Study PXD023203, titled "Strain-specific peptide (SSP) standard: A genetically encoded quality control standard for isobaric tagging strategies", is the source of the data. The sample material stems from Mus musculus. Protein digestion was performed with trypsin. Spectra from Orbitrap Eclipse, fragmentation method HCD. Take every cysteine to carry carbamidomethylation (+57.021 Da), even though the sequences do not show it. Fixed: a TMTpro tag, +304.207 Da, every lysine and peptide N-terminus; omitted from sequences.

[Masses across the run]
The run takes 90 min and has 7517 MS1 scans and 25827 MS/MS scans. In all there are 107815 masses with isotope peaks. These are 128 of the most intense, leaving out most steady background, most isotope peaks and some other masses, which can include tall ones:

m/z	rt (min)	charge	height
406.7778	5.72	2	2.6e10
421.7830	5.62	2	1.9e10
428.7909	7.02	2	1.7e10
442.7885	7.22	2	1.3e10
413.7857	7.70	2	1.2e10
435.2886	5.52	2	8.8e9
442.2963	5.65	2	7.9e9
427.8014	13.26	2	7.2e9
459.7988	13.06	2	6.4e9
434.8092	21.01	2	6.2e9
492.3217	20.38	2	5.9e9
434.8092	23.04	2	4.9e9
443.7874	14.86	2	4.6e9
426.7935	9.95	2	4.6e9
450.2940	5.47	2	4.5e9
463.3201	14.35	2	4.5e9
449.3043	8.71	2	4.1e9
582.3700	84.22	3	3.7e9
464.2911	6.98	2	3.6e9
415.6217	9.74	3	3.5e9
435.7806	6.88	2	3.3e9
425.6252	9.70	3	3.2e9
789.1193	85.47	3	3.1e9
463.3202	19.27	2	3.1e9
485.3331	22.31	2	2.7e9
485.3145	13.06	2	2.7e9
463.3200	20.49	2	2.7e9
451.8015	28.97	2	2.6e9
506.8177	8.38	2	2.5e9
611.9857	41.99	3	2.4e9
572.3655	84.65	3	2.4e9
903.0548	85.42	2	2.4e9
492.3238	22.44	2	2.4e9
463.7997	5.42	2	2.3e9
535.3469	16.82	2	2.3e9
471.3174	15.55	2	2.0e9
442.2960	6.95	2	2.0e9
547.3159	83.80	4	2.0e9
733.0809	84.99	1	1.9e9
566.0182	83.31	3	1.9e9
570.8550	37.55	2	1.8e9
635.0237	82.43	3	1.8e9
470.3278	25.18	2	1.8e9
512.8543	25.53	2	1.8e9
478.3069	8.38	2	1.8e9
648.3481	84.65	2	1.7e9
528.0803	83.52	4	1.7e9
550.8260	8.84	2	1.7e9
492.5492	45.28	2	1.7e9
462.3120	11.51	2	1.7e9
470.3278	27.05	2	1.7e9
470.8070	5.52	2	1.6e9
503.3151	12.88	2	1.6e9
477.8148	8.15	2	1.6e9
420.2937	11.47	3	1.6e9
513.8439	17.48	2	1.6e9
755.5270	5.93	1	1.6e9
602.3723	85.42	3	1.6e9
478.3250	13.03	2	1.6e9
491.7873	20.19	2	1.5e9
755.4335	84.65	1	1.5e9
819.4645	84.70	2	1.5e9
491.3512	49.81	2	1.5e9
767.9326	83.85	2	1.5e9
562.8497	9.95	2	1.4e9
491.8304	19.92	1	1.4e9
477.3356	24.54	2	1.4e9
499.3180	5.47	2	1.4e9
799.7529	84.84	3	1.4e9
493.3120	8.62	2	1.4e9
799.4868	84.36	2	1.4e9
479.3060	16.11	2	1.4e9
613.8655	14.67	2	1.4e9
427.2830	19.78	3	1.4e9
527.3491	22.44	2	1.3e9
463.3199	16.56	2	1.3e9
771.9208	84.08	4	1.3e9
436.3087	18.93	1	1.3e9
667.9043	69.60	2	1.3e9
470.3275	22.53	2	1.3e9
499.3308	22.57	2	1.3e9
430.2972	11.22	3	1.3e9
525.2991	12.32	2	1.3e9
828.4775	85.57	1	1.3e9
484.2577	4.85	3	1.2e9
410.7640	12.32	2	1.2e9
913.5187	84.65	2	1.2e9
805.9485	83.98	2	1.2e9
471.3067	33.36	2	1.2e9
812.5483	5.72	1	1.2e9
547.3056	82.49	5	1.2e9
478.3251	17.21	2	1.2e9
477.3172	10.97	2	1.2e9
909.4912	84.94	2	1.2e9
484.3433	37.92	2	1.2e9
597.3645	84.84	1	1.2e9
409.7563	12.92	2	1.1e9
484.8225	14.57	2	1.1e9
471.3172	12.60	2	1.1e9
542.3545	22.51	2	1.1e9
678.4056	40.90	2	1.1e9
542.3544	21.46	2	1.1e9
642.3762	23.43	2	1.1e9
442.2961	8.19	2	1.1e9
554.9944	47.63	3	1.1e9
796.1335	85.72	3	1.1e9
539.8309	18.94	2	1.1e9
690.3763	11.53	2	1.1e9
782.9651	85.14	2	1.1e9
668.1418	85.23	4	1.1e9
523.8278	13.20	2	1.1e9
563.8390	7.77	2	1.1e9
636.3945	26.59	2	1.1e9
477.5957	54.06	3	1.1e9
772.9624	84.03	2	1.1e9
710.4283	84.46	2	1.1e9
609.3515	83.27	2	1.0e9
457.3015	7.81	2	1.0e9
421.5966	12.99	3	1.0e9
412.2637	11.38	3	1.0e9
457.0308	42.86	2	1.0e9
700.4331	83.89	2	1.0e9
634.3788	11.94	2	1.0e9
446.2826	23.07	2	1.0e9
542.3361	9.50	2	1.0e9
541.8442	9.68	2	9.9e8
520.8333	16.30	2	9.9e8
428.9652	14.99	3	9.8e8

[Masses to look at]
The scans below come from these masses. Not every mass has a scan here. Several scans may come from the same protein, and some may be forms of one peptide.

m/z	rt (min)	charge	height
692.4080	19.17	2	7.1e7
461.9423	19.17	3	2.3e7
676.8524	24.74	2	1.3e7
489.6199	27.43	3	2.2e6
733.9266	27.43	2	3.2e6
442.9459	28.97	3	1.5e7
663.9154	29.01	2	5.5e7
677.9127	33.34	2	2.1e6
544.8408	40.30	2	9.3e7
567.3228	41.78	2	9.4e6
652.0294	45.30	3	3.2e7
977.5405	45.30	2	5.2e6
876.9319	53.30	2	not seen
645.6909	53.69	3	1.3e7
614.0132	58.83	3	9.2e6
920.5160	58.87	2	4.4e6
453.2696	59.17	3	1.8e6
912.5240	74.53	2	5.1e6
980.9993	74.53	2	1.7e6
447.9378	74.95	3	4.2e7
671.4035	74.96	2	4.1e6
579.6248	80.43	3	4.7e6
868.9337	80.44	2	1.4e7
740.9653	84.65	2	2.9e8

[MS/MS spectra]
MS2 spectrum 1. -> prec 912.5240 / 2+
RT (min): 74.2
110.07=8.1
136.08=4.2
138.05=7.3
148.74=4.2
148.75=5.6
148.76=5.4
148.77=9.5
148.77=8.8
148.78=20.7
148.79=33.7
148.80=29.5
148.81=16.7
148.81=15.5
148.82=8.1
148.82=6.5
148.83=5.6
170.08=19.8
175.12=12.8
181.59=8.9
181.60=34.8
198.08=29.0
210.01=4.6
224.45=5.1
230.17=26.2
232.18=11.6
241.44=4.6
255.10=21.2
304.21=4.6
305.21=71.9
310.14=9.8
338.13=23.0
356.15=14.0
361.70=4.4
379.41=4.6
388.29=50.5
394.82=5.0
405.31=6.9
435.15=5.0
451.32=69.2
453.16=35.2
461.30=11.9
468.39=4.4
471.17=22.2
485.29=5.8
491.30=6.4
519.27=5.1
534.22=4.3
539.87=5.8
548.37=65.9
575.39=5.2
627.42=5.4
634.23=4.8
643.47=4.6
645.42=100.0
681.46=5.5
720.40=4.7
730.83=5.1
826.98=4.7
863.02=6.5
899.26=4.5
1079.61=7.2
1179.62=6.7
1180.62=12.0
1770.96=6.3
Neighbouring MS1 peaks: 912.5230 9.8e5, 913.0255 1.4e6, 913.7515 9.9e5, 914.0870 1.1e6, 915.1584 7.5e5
Matched peaks: no ion series assigned
Candidate sequences: unassigned

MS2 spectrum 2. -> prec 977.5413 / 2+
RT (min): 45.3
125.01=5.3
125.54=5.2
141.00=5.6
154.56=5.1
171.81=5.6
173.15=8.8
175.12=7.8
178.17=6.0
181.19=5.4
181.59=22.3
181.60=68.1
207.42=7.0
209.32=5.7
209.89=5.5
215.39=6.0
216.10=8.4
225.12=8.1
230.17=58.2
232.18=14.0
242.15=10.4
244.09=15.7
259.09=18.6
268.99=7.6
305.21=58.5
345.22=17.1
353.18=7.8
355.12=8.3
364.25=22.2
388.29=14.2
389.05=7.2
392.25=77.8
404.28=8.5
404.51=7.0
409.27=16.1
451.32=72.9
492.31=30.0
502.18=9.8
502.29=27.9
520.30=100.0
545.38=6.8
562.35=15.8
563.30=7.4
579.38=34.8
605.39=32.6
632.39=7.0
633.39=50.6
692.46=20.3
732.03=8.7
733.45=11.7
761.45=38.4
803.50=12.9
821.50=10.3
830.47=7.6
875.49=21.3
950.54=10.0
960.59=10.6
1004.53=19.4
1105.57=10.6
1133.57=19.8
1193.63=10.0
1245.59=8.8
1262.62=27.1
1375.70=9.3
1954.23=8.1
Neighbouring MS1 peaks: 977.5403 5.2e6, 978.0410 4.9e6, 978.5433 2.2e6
Matched peaks: 451.32: y1; 579.38: y2; 692.46: y3; 821.50: y4; 950.54: y5; 1193.63: y7; 392.25: b1; 520.30: b2; 633.39: b3; 761.45: b4; 875.49: b5; 1004.53: b6; 1133.57: b7; 1262.62: b8; 1375.70: b9; 562.35: y2-NH3; 803.50: y4-H2O; 502.29: b2-H2O; 1245.59: b8-NH3; 364.25: a1; 492.31: a2; 605.39: a3; 733.45: a4; 1105.57: a7; 216.10: internal-NE-CO; 242.15: internal-QL; 244.09: internal-NE; 259.09: internal-EE; 502.18: internal-NEEE; 305.21: tag ion
Candidate sequences:
1. SQLQNEEELQK	0.99

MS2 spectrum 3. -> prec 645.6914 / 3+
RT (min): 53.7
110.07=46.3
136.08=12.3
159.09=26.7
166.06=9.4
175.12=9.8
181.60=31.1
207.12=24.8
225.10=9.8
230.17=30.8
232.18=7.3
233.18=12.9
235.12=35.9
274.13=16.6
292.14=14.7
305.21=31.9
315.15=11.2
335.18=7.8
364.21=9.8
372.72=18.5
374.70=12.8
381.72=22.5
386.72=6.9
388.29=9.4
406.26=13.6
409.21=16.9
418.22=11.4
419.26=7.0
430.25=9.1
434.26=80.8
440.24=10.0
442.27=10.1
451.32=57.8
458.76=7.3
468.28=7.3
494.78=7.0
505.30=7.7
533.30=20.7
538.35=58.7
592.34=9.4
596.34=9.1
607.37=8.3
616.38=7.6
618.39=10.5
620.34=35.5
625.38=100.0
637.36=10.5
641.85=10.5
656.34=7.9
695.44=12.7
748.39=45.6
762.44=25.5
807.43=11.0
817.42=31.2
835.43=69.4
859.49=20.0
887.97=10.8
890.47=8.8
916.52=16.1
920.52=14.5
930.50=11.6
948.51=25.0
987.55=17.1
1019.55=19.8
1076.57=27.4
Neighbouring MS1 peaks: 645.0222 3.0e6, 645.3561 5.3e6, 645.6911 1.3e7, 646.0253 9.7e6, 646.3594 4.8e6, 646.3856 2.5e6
Matched peaks: 451.32: y1; 538.35: y2; 625.38: y3; 762.44: y4; 381.72: y4²⁺; 859.49: y5; 430.25: y5²⁺; 916.52: y6; 458.76: y6²⁺; 987.55: y7; 434.26: b1; 620.34: b2; 748.39: b3; 835.43: b4; 948.51: b5; 1019.55: b6; 1076.57: b7; 607.37: y3-H2O; 372.72: y4-H2O²⁺; 817.42: b4-H2O; 930.50: b5-H2O; 406.26: a1; 592.34: a2; 807.43: a4; 920.52: a5; 207.12: internal-PH-CO; 225.10: internal-HS; 235.12: internal-PH; 292.14: internal-GPH; 315.15: internal-WQ; 110.07: Imm-H; 159.09: Imm-W; 305.21: tag ion
Candidate sequences:
1. EWQSLAGPHSSK	0.99

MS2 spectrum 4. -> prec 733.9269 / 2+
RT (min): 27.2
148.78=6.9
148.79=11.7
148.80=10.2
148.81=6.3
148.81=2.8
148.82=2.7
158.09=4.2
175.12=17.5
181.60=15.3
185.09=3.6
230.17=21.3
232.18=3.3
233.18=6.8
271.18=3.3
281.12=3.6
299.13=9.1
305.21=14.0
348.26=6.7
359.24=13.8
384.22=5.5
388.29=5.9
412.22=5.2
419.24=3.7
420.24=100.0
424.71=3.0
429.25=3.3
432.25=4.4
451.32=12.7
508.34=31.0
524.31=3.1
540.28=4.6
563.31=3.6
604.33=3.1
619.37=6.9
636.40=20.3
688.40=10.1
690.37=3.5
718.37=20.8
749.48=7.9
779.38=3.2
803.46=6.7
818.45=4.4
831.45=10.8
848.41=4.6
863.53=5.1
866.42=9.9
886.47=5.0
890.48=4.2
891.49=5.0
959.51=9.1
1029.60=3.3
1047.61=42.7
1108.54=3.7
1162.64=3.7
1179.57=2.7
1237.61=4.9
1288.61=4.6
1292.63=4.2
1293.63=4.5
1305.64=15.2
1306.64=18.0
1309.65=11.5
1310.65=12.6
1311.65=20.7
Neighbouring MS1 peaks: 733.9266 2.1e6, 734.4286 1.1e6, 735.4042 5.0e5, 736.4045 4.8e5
Matched peaks: 451.32: y1; 508.34: y2; 636.40: y3; 749.48: y4; 863.53: y5; 1047.61: y7; 524.31: y7²⁺; 420.24: b1; 604.33: b3; 718.37: b4; 831.45: b5; 959.51: b6; 619.37: y3-NH3; 1029.60: y7-H2O; 690.37: a4; 803.46: a5; 185.09: internal-PS; 281.12: internal-PSN-H2O; 299.13: internal-PSN; 412.22: internal-PSNL; 540.28: internal-PSNLQ; 305.21: tag ion
Candidate sequences:
1. DPSNLQGK	0.99

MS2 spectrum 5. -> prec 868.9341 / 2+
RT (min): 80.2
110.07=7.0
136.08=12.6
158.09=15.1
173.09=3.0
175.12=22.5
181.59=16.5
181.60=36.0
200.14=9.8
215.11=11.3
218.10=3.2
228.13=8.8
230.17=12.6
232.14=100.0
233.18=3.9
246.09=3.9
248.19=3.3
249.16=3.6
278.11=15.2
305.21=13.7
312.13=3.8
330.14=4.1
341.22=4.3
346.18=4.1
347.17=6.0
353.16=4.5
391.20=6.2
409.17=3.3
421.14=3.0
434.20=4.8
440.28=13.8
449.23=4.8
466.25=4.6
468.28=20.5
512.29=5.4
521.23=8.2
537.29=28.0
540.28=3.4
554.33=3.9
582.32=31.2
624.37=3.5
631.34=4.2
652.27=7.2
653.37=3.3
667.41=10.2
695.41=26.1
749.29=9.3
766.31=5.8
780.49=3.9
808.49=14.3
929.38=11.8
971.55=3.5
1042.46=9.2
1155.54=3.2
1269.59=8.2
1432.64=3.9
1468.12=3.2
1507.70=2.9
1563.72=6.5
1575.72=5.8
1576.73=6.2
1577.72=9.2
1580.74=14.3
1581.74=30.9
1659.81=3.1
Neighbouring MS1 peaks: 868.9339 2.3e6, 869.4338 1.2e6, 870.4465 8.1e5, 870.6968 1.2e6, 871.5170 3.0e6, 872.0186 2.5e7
Matched peaks: 175.12: y1; 232.14: y2; 347.17: y3; 434.20: y4; 521.23: y5; 652.27: y6; 766.31: y7; 929.38: y8; 1042.46: y9; 1155.54: y10; 1269.59: y11; 468.28: b1; 582.32: b2; 695.41: b3; 808.49: b4; 971.55: b5; 158.09: y1-NH3; 215.11: y2-NH3; 330.14: y3-NH3; 749.29: y7-NH3; 440.28: a1; 554.33: a2; 667.41: a3; 780.49: a4; 200.14: internal-NI-CO; 218.10: internal-NM-CO; 228.13: internal-NI; 246.09: internal-NM; 278.11: internal-YN; 341.22: internal-NII; 391.20: internal-IYN; 421.14: internal-MSSD; 136.08: Imm-Y; 305.21: tag ion
Candidate sequences:
1. YNIIYNMSSDGR	0.99

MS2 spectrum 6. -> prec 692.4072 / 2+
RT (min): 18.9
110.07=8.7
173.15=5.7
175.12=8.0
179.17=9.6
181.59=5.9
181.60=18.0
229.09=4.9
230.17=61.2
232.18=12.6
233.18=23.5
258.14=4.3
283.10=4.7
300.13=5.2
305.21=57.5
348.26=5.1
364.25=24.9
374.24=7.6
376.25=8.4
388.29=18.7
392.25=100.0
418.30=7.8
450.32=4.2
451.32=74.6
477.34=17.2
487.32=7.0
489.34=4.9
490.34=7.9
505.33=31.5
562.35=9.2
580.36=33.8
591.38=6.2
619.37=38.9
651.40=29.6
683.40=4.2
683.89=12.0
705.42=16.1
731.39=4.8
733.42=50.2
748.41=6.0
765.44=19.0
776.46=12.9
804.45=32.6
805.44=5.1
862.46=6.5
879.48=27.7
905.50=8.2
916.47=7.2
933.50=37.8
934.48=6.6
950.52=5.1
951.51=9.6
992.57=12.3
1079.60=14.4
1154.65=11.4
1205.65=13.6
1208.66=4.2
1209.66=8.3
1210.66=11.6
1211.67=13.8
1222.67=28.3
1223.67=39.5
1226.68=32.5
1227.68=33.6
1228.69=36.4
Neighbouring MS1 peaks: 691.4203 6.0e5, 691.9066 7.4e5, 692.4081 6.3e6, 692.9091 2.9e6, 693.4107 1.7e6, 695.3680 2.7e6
Matched peaks: 451.32: y1; 580.36: y2; 651.40: y3; 765.44: y4; 879.48: y5; 992.57: y6; 392.25: b1; 505.33: b2; 619.37: b3; 733.42: b4; 804.45: b5; 933.50: b6; 562.35: y2-H2O; 748.41: y4-NH3; 862.46: y5-NH3; 487.32: b2-H2O; 916.47: b6-NH3; 364.25: a1; 477.34: a2; 591.38: a3; 705.42: a4; 776.46: a5; 905.50: a6; 683.40: p-H2O²⁺; 683.89: p-NH3²⁺; 229.09: internal-NN; 300.13: internal-NNA; 305.21: tag ion
Candidate sequences:
1. SINNAEK	0.99

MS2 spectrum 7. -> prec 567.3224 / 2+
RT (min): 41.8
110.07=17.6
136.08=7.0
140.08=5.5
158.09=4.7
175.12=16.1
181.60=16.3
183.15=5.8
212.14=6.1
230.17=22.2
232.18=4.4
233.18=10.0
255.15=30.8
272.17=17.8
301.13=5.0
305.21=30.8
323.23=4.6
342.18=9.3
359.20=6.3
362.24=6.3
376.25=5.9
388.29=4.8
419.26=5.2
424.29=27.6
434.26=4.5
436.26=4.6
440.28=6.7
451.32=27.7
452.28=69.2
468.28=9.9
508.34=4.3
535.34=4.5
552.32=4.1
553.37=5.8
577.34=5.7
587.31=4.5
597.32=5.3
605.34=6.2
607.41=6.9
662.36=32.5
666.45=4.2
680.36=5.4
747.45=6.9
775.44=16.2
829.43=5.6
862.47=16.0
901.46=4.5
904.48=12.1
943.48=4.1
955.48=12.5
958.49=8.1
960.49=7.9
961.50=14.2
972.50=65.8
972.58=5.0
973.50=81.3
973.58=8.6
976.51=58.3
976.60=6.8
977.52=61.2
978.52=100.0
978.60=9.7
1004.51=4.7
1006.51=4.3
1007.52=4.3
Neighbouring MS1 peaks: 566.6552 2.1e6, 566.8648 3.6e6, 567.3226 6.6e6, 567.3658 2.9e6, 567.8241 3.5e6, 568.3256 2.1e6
Matched peaks: 175.12: y1; 272.17: y2; 359.20: y3; 362.24: b1; 419.26: b2; 605.34: b3; 662.36: b4; 775.44: b5; 862.47: b6; 158.09: y1-NH3; 255.15: y2-NH3; 342.18: y3-NH3; 577.34: a3; 747.45: a5; 305.21: tag ion
Candidate sequences:
1. GGWGISPR	0.99

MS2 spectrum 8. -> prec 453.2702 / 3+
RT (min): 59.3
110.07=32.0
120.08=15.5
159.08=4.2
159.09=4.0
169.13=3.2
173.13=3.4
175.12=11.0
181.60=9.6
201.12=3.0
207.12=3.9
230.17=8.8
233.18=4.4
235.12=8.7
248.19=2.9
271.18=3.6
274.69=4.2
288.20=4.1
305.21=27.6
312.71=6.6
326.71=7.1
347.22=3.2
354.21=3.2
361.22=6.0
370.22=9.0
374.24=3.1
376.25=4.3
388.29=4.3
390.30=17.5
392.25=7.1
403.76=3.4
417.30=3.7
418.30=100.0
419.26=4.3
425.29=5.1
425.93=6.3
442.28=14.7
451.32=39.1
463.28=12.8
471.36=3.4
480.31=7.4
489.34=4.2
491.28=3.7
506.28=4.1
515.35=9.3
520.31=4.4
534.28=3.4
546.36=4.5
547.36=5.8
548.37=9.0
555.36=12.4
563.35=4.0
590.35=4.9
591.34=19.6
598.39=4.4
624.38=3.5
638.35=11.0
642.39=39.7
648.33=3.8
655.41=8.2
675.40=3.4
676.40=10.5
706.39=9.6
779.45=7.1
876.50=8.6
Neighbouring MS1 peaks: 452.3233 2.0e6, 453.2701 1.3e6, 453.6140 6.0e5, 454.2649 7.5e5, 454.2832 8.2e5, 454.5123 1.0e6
Matched peaks: 175.12: y1; 288.20: y2; 506.28: y4; 706.39: y6; 418.30: b1; 515.35: b2; 326.71: b3²⁺; 370.22: b4²⁺; 271.18: y2-NH3; 442.28: y4-CH4SO; 555.36: y5-CH4SO; 642.39: y6-CH4SO; 779.45: y7-CH4SO; 876.50: y8-CH4SO; 361.22: b4-H2O²⁺; 390.30: a1; 110.07: Imm-H; 305.21: tag ion
Candidate sequences:
1. LPHSLAM[Oxidation]IR	0.99

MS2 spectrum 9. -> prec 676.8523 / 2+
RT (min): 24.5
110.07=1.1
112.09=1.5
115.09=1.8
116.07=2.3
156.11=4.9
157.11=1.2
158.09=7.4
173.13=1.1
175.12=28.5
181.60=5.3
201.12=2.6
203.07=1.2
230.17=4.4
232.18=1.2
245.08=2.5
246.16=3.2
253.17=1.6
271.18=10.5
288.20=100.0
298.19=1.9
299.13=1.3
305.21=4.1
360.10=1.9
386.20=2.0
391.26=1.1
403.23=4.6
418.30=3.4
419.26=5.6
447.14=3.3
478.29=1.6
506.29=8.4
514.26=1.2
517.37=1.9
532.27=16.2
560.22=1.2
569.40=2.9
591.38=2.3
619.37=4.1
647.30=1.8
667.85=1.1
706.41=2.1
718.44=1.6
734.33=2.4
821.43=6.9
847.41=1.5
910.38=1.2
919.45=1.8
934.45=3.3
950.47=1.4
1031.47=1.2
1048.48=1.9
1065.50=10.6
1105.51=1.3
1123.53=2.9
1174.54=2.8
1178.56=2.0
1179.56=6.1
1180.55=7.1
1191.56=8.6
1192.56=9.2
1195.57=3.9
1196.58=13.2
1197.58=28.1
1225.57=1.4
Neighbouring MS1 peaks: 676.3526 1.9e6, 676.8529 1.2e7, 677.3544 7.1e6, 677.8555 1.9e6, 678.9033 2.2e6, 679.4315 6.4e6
Matched peaks: 175.12: y1; 288.20: y2; 403.23: y3; 532.27: y4; 647.30: y5; 734.33: y6; 847.41: y7; 934.45: y8; 419.26: b1; 506.29: b2; 619.37: b3; 706.41: b4; 821.43: b5; 950.47: b6; 1065.50: b7; 157.11: y1-H2O; 158.09: y1-NH3; 271.18: y2-NH3; 386.20: y3-NH3; 514.26: y4-H2O; 1048.48: b7-NH3; 391.26: a1; 478.29: a2; 591.38: a3; 667.85: p-H2O²⁺; 173.13: internal-SL-CO; 201.12: internal-SL; 203.07: internal-SD; 245.08: internal-DE; 360.10: internal-DED; 447.14: internal-SDED; 112.09: Imm-R-NH3; 305.21: tag ion
Candidate sequences:
1. NSLSDEDLR	0.99

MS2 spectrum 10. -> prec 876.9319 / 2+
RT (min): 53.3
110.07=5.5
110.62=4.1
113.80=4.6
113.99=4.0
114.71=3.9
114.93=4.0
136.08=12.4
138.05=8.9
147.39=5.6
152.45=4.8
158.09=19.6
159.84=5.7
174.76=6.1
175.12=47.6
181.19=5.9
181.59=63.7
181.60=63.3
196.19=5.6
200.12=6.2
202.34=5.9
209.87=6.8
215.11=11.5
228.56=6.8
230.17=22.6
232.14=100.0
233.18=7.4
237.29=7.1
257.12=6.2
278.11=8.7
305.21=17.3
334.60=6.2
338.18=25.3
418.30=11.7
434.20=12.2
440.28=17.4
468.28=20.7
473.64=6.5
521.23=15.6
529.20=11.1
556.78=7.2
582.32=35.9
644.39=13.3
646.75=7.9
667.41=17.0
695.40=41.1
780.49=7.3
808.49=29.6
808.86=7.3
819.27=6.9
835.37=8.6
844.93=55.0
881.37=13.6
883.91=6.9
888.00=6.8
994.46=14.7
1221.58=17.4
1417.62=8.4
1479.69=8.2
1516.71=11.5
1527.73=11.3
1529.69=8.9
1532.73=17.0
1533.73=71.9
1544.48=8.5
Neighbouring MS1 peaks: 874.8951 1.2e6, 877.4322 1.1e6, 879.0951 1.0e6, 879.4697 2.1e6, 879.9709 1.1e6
Against scan 5, this peptide measures about 16.00 Da heavier. The peaks in common include that scan's b1, b2, b3, b4, y1, y2, y4 and y5.
Matched peaks: 175.12: y1; 232.14: y2; 434.20: y4; 521.23: y5; 468.28: b1; 582.32: b2; 695.40: b3; 808.49: b4; 158.09: y1-NH3; 215.11: y2-NH3; 881.37: y8-CH4SO; 994.46: y9-CH4SO; 1221.58: y11-CH4SO; 440.28: a1; 667.41: a3; 780.49: a4; 844.93: p-CH4SO²⁺; 136.08: Imm-Y; 305.21: tag ion
Candidate sequences:
1. YNIIYNM[Oxidation]SSDGR	0.99

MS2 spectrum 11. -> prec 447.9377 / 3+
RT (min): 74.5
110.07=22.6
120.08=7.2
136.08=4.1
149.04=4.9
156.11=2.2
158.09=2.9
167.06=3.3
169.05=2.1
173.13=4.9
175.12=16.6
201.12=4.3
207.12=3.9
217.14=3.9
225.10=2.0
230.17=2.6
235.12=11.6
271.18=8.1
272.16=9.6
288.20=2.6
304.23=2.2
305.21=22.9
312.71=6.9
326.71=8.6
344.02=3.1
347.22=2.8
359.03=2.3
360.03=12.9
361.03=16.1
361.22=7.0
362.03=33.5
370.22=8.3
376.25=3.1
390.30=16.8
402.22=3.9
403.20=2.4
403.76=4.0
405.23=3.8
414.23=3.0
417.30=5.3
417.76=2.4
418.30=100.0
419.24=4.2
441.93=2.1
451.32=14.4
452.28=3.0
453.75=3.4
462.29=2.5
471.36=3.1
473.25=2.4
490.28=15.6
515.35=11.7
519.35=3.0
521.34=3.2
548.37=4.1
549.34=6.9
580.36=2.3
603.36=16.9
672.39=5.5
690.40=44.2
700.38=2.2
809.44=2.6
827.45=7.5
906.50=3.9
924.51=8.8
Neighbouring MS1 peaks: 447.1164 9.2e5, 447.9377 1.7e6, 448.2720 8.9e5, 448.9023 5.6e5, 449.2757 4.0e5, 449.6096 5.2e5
Against scan 8, this peptide measures about 16.00 Da lighter. The peaks in common include that scan's b1, b2, b3²⁺, b4²⁺, y1 and y2. Shifted by that mass: scan 8's y4 to 490.28, y6 to 690.40.
Matched peaks: 175.12: y1; 288.20: y2; 419.24: y3; 490.28: y4; 603.36: y5; 690.40: y6; 827.45: y7; 414.23: y7²⁺; 924.51: y8; 418.30: b1; 515.35: b2; 326.71: b3²⁺; 370.22: b4²⁺; 462.29: b6²⁺; 158.09: y1-NH3; 271.18: y2-NH3; 402.22: y3-NH3; 473.25: y4-NH3; 672.39: y6-H2O; 809.44: y7-H2O; 405.23: y7-H2O²⁺; 906.50: y8-H2O; 453.75: y8-H2O²⁺; 361.22: b4-H2O²⁺; 417.76: b5-H2O²⁺; 390.30: a1; 441.93: p-H2O³⁺; 173.13: internal-SL-CO; 201.12: internal-SL; 207.12: internal-PH-CO; 225.10: internal-HS; 235.12: internal-PH; 272.16: internal-SLA; 403.20: internal-SLAM; 110.07: Imm-H; 305.21: tag ion
Candidate sequences:
1. LPHSLAMIR	0.99

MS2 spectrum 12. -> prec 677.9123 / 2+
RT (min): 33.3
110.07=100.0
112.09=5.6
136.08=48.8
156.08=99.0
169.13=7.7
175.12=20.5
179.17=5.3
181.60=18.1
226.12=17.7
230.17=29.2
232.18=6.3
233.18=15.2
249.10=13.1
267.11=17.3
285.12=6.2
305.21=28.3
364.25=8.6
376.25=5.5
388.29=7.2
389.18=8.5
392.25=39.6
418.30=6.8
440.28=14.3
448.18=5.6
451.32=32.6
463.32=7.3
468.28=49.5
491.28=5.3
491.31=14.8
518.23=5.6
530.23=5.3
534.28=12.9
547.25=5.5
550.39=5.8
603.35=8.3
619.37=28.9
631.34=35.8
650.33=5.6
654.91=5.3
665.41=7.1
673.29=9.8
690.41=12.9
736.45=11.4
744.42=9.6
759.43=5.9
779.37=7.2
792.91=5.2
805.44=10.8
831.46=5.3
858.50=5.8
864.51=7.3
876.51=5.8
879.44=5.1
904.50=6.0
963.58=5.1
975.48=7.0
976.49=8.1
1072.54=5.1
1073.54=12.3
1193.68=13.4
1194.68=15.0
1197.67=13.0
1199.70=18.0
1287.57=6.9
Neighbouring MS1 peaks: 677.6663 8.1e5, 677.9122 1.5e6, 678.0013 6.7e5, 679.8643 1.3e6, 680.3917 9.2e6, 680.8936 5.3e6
Matched peaks: 451.32: y1; 550.39: y2; 665.41: y3; 736.45: y4; 864.51: y5; 963.58: y6; 392.25: b1; 491.31: b2; 619.37: b3; 690.41: b4; 805.44: b5; 904.50: b6; 364.25: a1; 463.32: a2; 876.51: a6; 305.21: tag ion
Candidate sequences:
1. SVQAS[Formyl]VK	0.90

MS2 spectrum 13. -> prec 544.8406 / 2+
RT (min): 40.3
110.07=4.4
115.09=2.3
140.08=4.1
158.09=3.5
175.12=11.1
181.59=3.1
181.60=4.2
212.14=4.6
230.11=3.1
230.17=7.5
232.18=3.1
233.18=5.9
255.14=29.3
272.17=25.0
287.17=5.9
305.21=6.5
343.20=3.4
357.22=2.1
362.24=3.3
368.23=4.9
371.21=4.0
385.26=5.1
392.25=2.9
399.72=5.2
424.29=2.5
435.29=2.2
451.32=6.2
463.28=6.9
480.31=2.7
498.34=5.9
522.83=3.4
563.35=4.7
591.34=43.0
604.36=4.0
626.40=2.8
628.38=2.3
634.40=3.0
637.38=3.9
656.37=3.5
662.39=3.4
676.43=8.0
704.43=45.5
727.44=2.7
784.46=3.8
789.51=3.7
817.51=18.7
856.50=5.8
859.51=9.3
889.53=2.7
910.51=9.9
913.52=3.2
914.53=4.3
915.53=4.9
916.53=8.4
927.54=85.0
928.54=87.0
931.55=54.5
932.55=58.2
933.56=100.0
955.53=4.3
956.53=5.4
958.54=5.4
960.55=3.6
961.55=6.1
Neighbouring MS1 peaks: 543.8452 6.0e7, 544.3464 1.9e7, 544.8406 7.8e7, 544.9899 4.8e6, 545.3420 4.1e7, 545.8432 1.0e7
Matched peaks: 175.12: y1; 272.17: y2; 385.26: y3; 498.34: y4; 626.40: y5; 727.44: y6; 362.24: b1; 463.28: b2; 591.34: b3; 704.43: b4; 817.51: b5; 158.09: y1-NH3; 255.14: y2-NH3; 368.23: y3-NH3; 435.29: a2; 563.35: a3; 676.43: a4; 789.51: a5; 343.20: internal-TQL; 305.21: tag ion
Candidate sequences:
1. GTQLLPR	0.99

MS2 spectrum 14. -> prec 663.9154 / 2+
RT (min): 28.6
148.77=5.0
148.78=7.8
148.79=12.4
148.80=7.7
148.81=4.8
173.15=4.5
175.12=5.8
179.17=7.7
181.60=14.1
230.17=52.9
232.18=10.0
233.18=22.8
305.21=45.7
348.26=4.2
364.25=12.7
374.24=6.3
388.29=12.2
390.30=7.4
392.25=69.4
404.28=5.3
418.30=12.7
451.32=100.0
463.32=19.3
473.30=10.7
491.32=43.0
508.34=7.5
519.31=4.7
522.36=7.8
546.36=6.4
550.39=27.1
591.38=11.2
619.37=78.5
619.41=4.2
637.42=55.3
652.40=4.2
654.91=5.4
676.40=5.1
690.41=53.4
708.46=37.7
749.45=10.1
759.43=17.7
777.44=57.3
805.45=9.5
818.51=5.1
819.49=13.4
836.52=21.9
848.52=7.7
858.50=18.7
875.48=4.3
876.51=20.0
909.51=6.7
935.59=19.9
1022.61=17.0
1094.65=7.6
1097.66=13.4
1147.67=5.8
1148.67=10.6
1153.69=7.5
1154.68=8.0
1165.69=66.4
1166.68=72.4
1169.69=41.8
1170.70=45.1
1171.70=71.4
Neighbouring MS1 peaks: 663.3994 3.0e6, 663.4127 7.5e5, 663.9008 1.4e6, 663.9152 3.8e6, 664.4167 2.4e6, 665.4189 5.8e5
Against scan 12, the neutral mass is about 27.99 Da lighter. Shared peaks include that scan's b1, b2, b3, b4, y1 and y2. Moved by the same mass: that scan's b5 to 777.44, b6 to 876.51, y3 to 637.42, y4 to 708.46, y5 to 836.52.
Matched peaks: 451.32: y1; 550.39: y2; 637.42: y3; 708.46: y4; 836.52: y5; 935.59: y6; 392.25: b1; 491.32: b2; 619.37: b3; 690.41: b4; 777.44: b5; 876.51: b6; 619.41: y3-H2O; 818.51: y5-H2O; 819.49: y5-NH3; 473.30: b2-H2O; 759.43: b5-H2O; 858.50: b6-H2O; 364.25: a1; 463.32: a2; 591.38: a3; 749.45: a5; 848.52: a6; 654.91: p-H2O²⁺; 305.21: tag ion
Candidate sequences:
1. SVQASVK	0.99

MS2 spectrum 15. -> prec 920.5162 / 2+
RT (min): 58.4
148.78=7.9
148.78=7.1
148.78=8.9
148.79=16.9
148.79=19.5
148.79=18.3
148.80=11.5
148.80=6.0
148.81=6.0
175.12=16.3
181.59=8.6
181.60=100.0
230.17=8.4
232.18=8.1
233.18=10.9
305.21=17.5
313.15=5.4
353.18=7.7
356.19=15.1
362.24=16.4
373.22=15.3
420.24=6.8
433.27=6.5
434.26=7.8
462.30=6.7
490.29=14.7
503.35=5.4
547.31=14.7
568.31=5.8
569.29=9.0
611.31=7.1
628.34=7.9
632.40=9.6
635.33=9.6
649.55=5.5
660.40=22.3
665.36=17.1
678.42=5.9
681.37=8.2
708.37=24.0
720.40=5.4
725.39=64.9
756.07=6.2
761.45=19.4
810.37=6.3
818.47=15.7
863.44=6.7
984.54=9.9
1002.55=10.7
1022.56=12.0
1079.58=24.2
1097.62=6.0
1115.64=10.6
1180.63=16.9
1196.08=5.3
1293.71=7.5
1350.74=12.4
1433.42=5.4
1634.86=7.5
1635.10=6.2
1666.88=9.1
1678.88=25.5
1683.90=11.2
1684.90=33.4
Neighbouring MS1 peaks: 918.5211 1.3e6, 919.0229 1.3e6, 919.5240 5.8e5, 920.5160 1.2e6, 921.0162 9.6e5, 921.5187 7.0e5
Matched peaks: 175.12: y1; 373.22: y3; 628.34: y6; 725.39: y7; 1022.56: y10; 1079.58: y11; 1180.63: y12; 1293.71: y13; 1350.74: y14; 362.24: b1; 490.29: b2; 547.31: b3; 660.40: b4; 761.45: b5; 818.47: b6; 1002.55: b8; 1115.64: b9; 356.19: y3-NH3; 611.31: y6-NH3; 708.37: y7-NH3; 984.54: b8-H2O; 1097.62: b9-H2O; 462.30: a2; 632.40: a4; 353.18: internal-PPGT; 305.21: tag ion
Candidate sequences:
1. GQGLTGPSLPPGTPTR	0.99

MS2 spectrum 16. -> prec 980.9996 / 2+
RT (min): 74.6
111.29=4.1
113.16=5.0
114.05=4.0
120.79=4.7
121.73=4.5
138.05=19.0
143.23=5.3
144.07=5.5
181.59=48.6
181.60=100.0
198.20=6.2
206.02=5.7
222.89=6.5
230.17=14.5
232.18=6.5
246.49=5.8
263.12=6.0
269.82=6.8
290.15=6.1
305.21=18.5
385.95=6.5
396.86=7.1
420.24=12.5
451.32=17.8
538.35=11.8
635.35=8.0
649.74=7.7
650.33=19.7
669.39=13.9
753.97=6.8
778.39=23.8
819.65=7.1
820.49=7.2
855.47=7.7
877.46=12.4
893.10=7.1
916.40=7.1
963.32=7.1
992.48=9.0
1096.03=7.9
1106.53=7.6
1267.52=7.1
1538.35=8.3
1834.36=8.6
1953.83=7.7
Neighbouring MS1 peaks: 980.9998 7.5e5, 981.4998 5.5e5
Matched peaks: 451.32: y1; 538.35: y2; 669.39: y3; 855.47: y4; 420.24: b1; 650.33: b3; 778.39: b4; 877.46: b5; 992.48: b6; 1106.53: b7; 305.21: tag ion
Candidate sequences:
1. DTEQVDNWMSK	0.99

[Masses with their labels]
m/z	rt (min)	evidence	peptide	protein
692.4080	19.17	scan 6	SINNAEK	Rps15a
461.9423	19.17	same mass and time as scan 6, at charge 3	SINNAEK	Rps15a
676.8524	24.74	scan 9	NSLSDEDLR	Cyp4a14
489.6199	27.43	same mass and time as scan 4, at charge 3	DPSNLQGK	Sptan1
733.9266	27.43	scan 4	DPSNLQGK	Sptan1
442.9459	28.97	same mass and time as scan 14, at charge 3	SVQASVK	Ehhadh
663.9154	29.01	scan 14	SVQASVK	Ehhadh
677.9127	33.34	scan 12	SVQAS[Formyl]VK	Ehhadh
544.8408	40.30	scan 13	GTQLLPR	Ehhadh
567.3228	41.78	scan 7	GGWGISPR	Ppp2ca (or a close relative)
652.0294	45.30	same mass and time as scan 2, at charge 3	SQLQNEEELQK	Cyp4a14
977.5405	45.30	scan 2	SQLQNEEELQK	Cyp4a14
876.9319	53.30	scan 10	YNIIYNM[Oxidation]SSDGR	Cyp4a14
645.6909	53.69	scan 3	EWQSLAGPHSSK	Ehhadh
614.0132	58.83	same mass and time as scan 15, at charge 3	GQGLTGPSLPPGTPTR	Ehhadh
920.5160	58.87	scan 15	GQGLTGPSLPPGTPTR	Ehhadh
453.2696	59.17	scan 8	LPHSLAM[Oxidation]IR	Ehhadh
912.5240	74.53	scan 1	unknown	-
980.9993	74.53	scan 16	DTEQVDNWMSK	Sptan1
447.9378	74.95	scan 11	LPHSLAMIR	Ehhadh
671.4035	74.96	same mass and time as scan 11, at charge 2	LPHSLAMIR	Ehhadh
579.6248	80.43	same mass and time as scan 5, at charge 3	YNIIYNMSSDGR	Cyp4a14
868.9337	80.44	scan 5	YNIIYNMSSDGR	Cyp4a14
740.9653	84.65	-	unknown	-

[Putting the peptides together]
- Scans 2, 5, 9 and 10: 3 peptides of Cytochrome P450 4A14 (Cyp4a14, O35728). These scans cover residues 236-247, 269-279 and 301-309 of its 507 residues.
- Scans 3, 8, 11, 12, 13, 14 and 15: 5 peptides of Peroxisomal bifunctional enzyme (Ehhadh, Q9DBM2). These scans cover residues 7-15, 133-139, 234-240, 531-546 and 706-717 of its 718 residues.
- Scans 4 and 16: 2 peptides of Spectrin alpha chain, non-erythrocytic 1 (Sptan1, P16546). These scans cover residues 475-485 and 603-610 of its 2472 residues.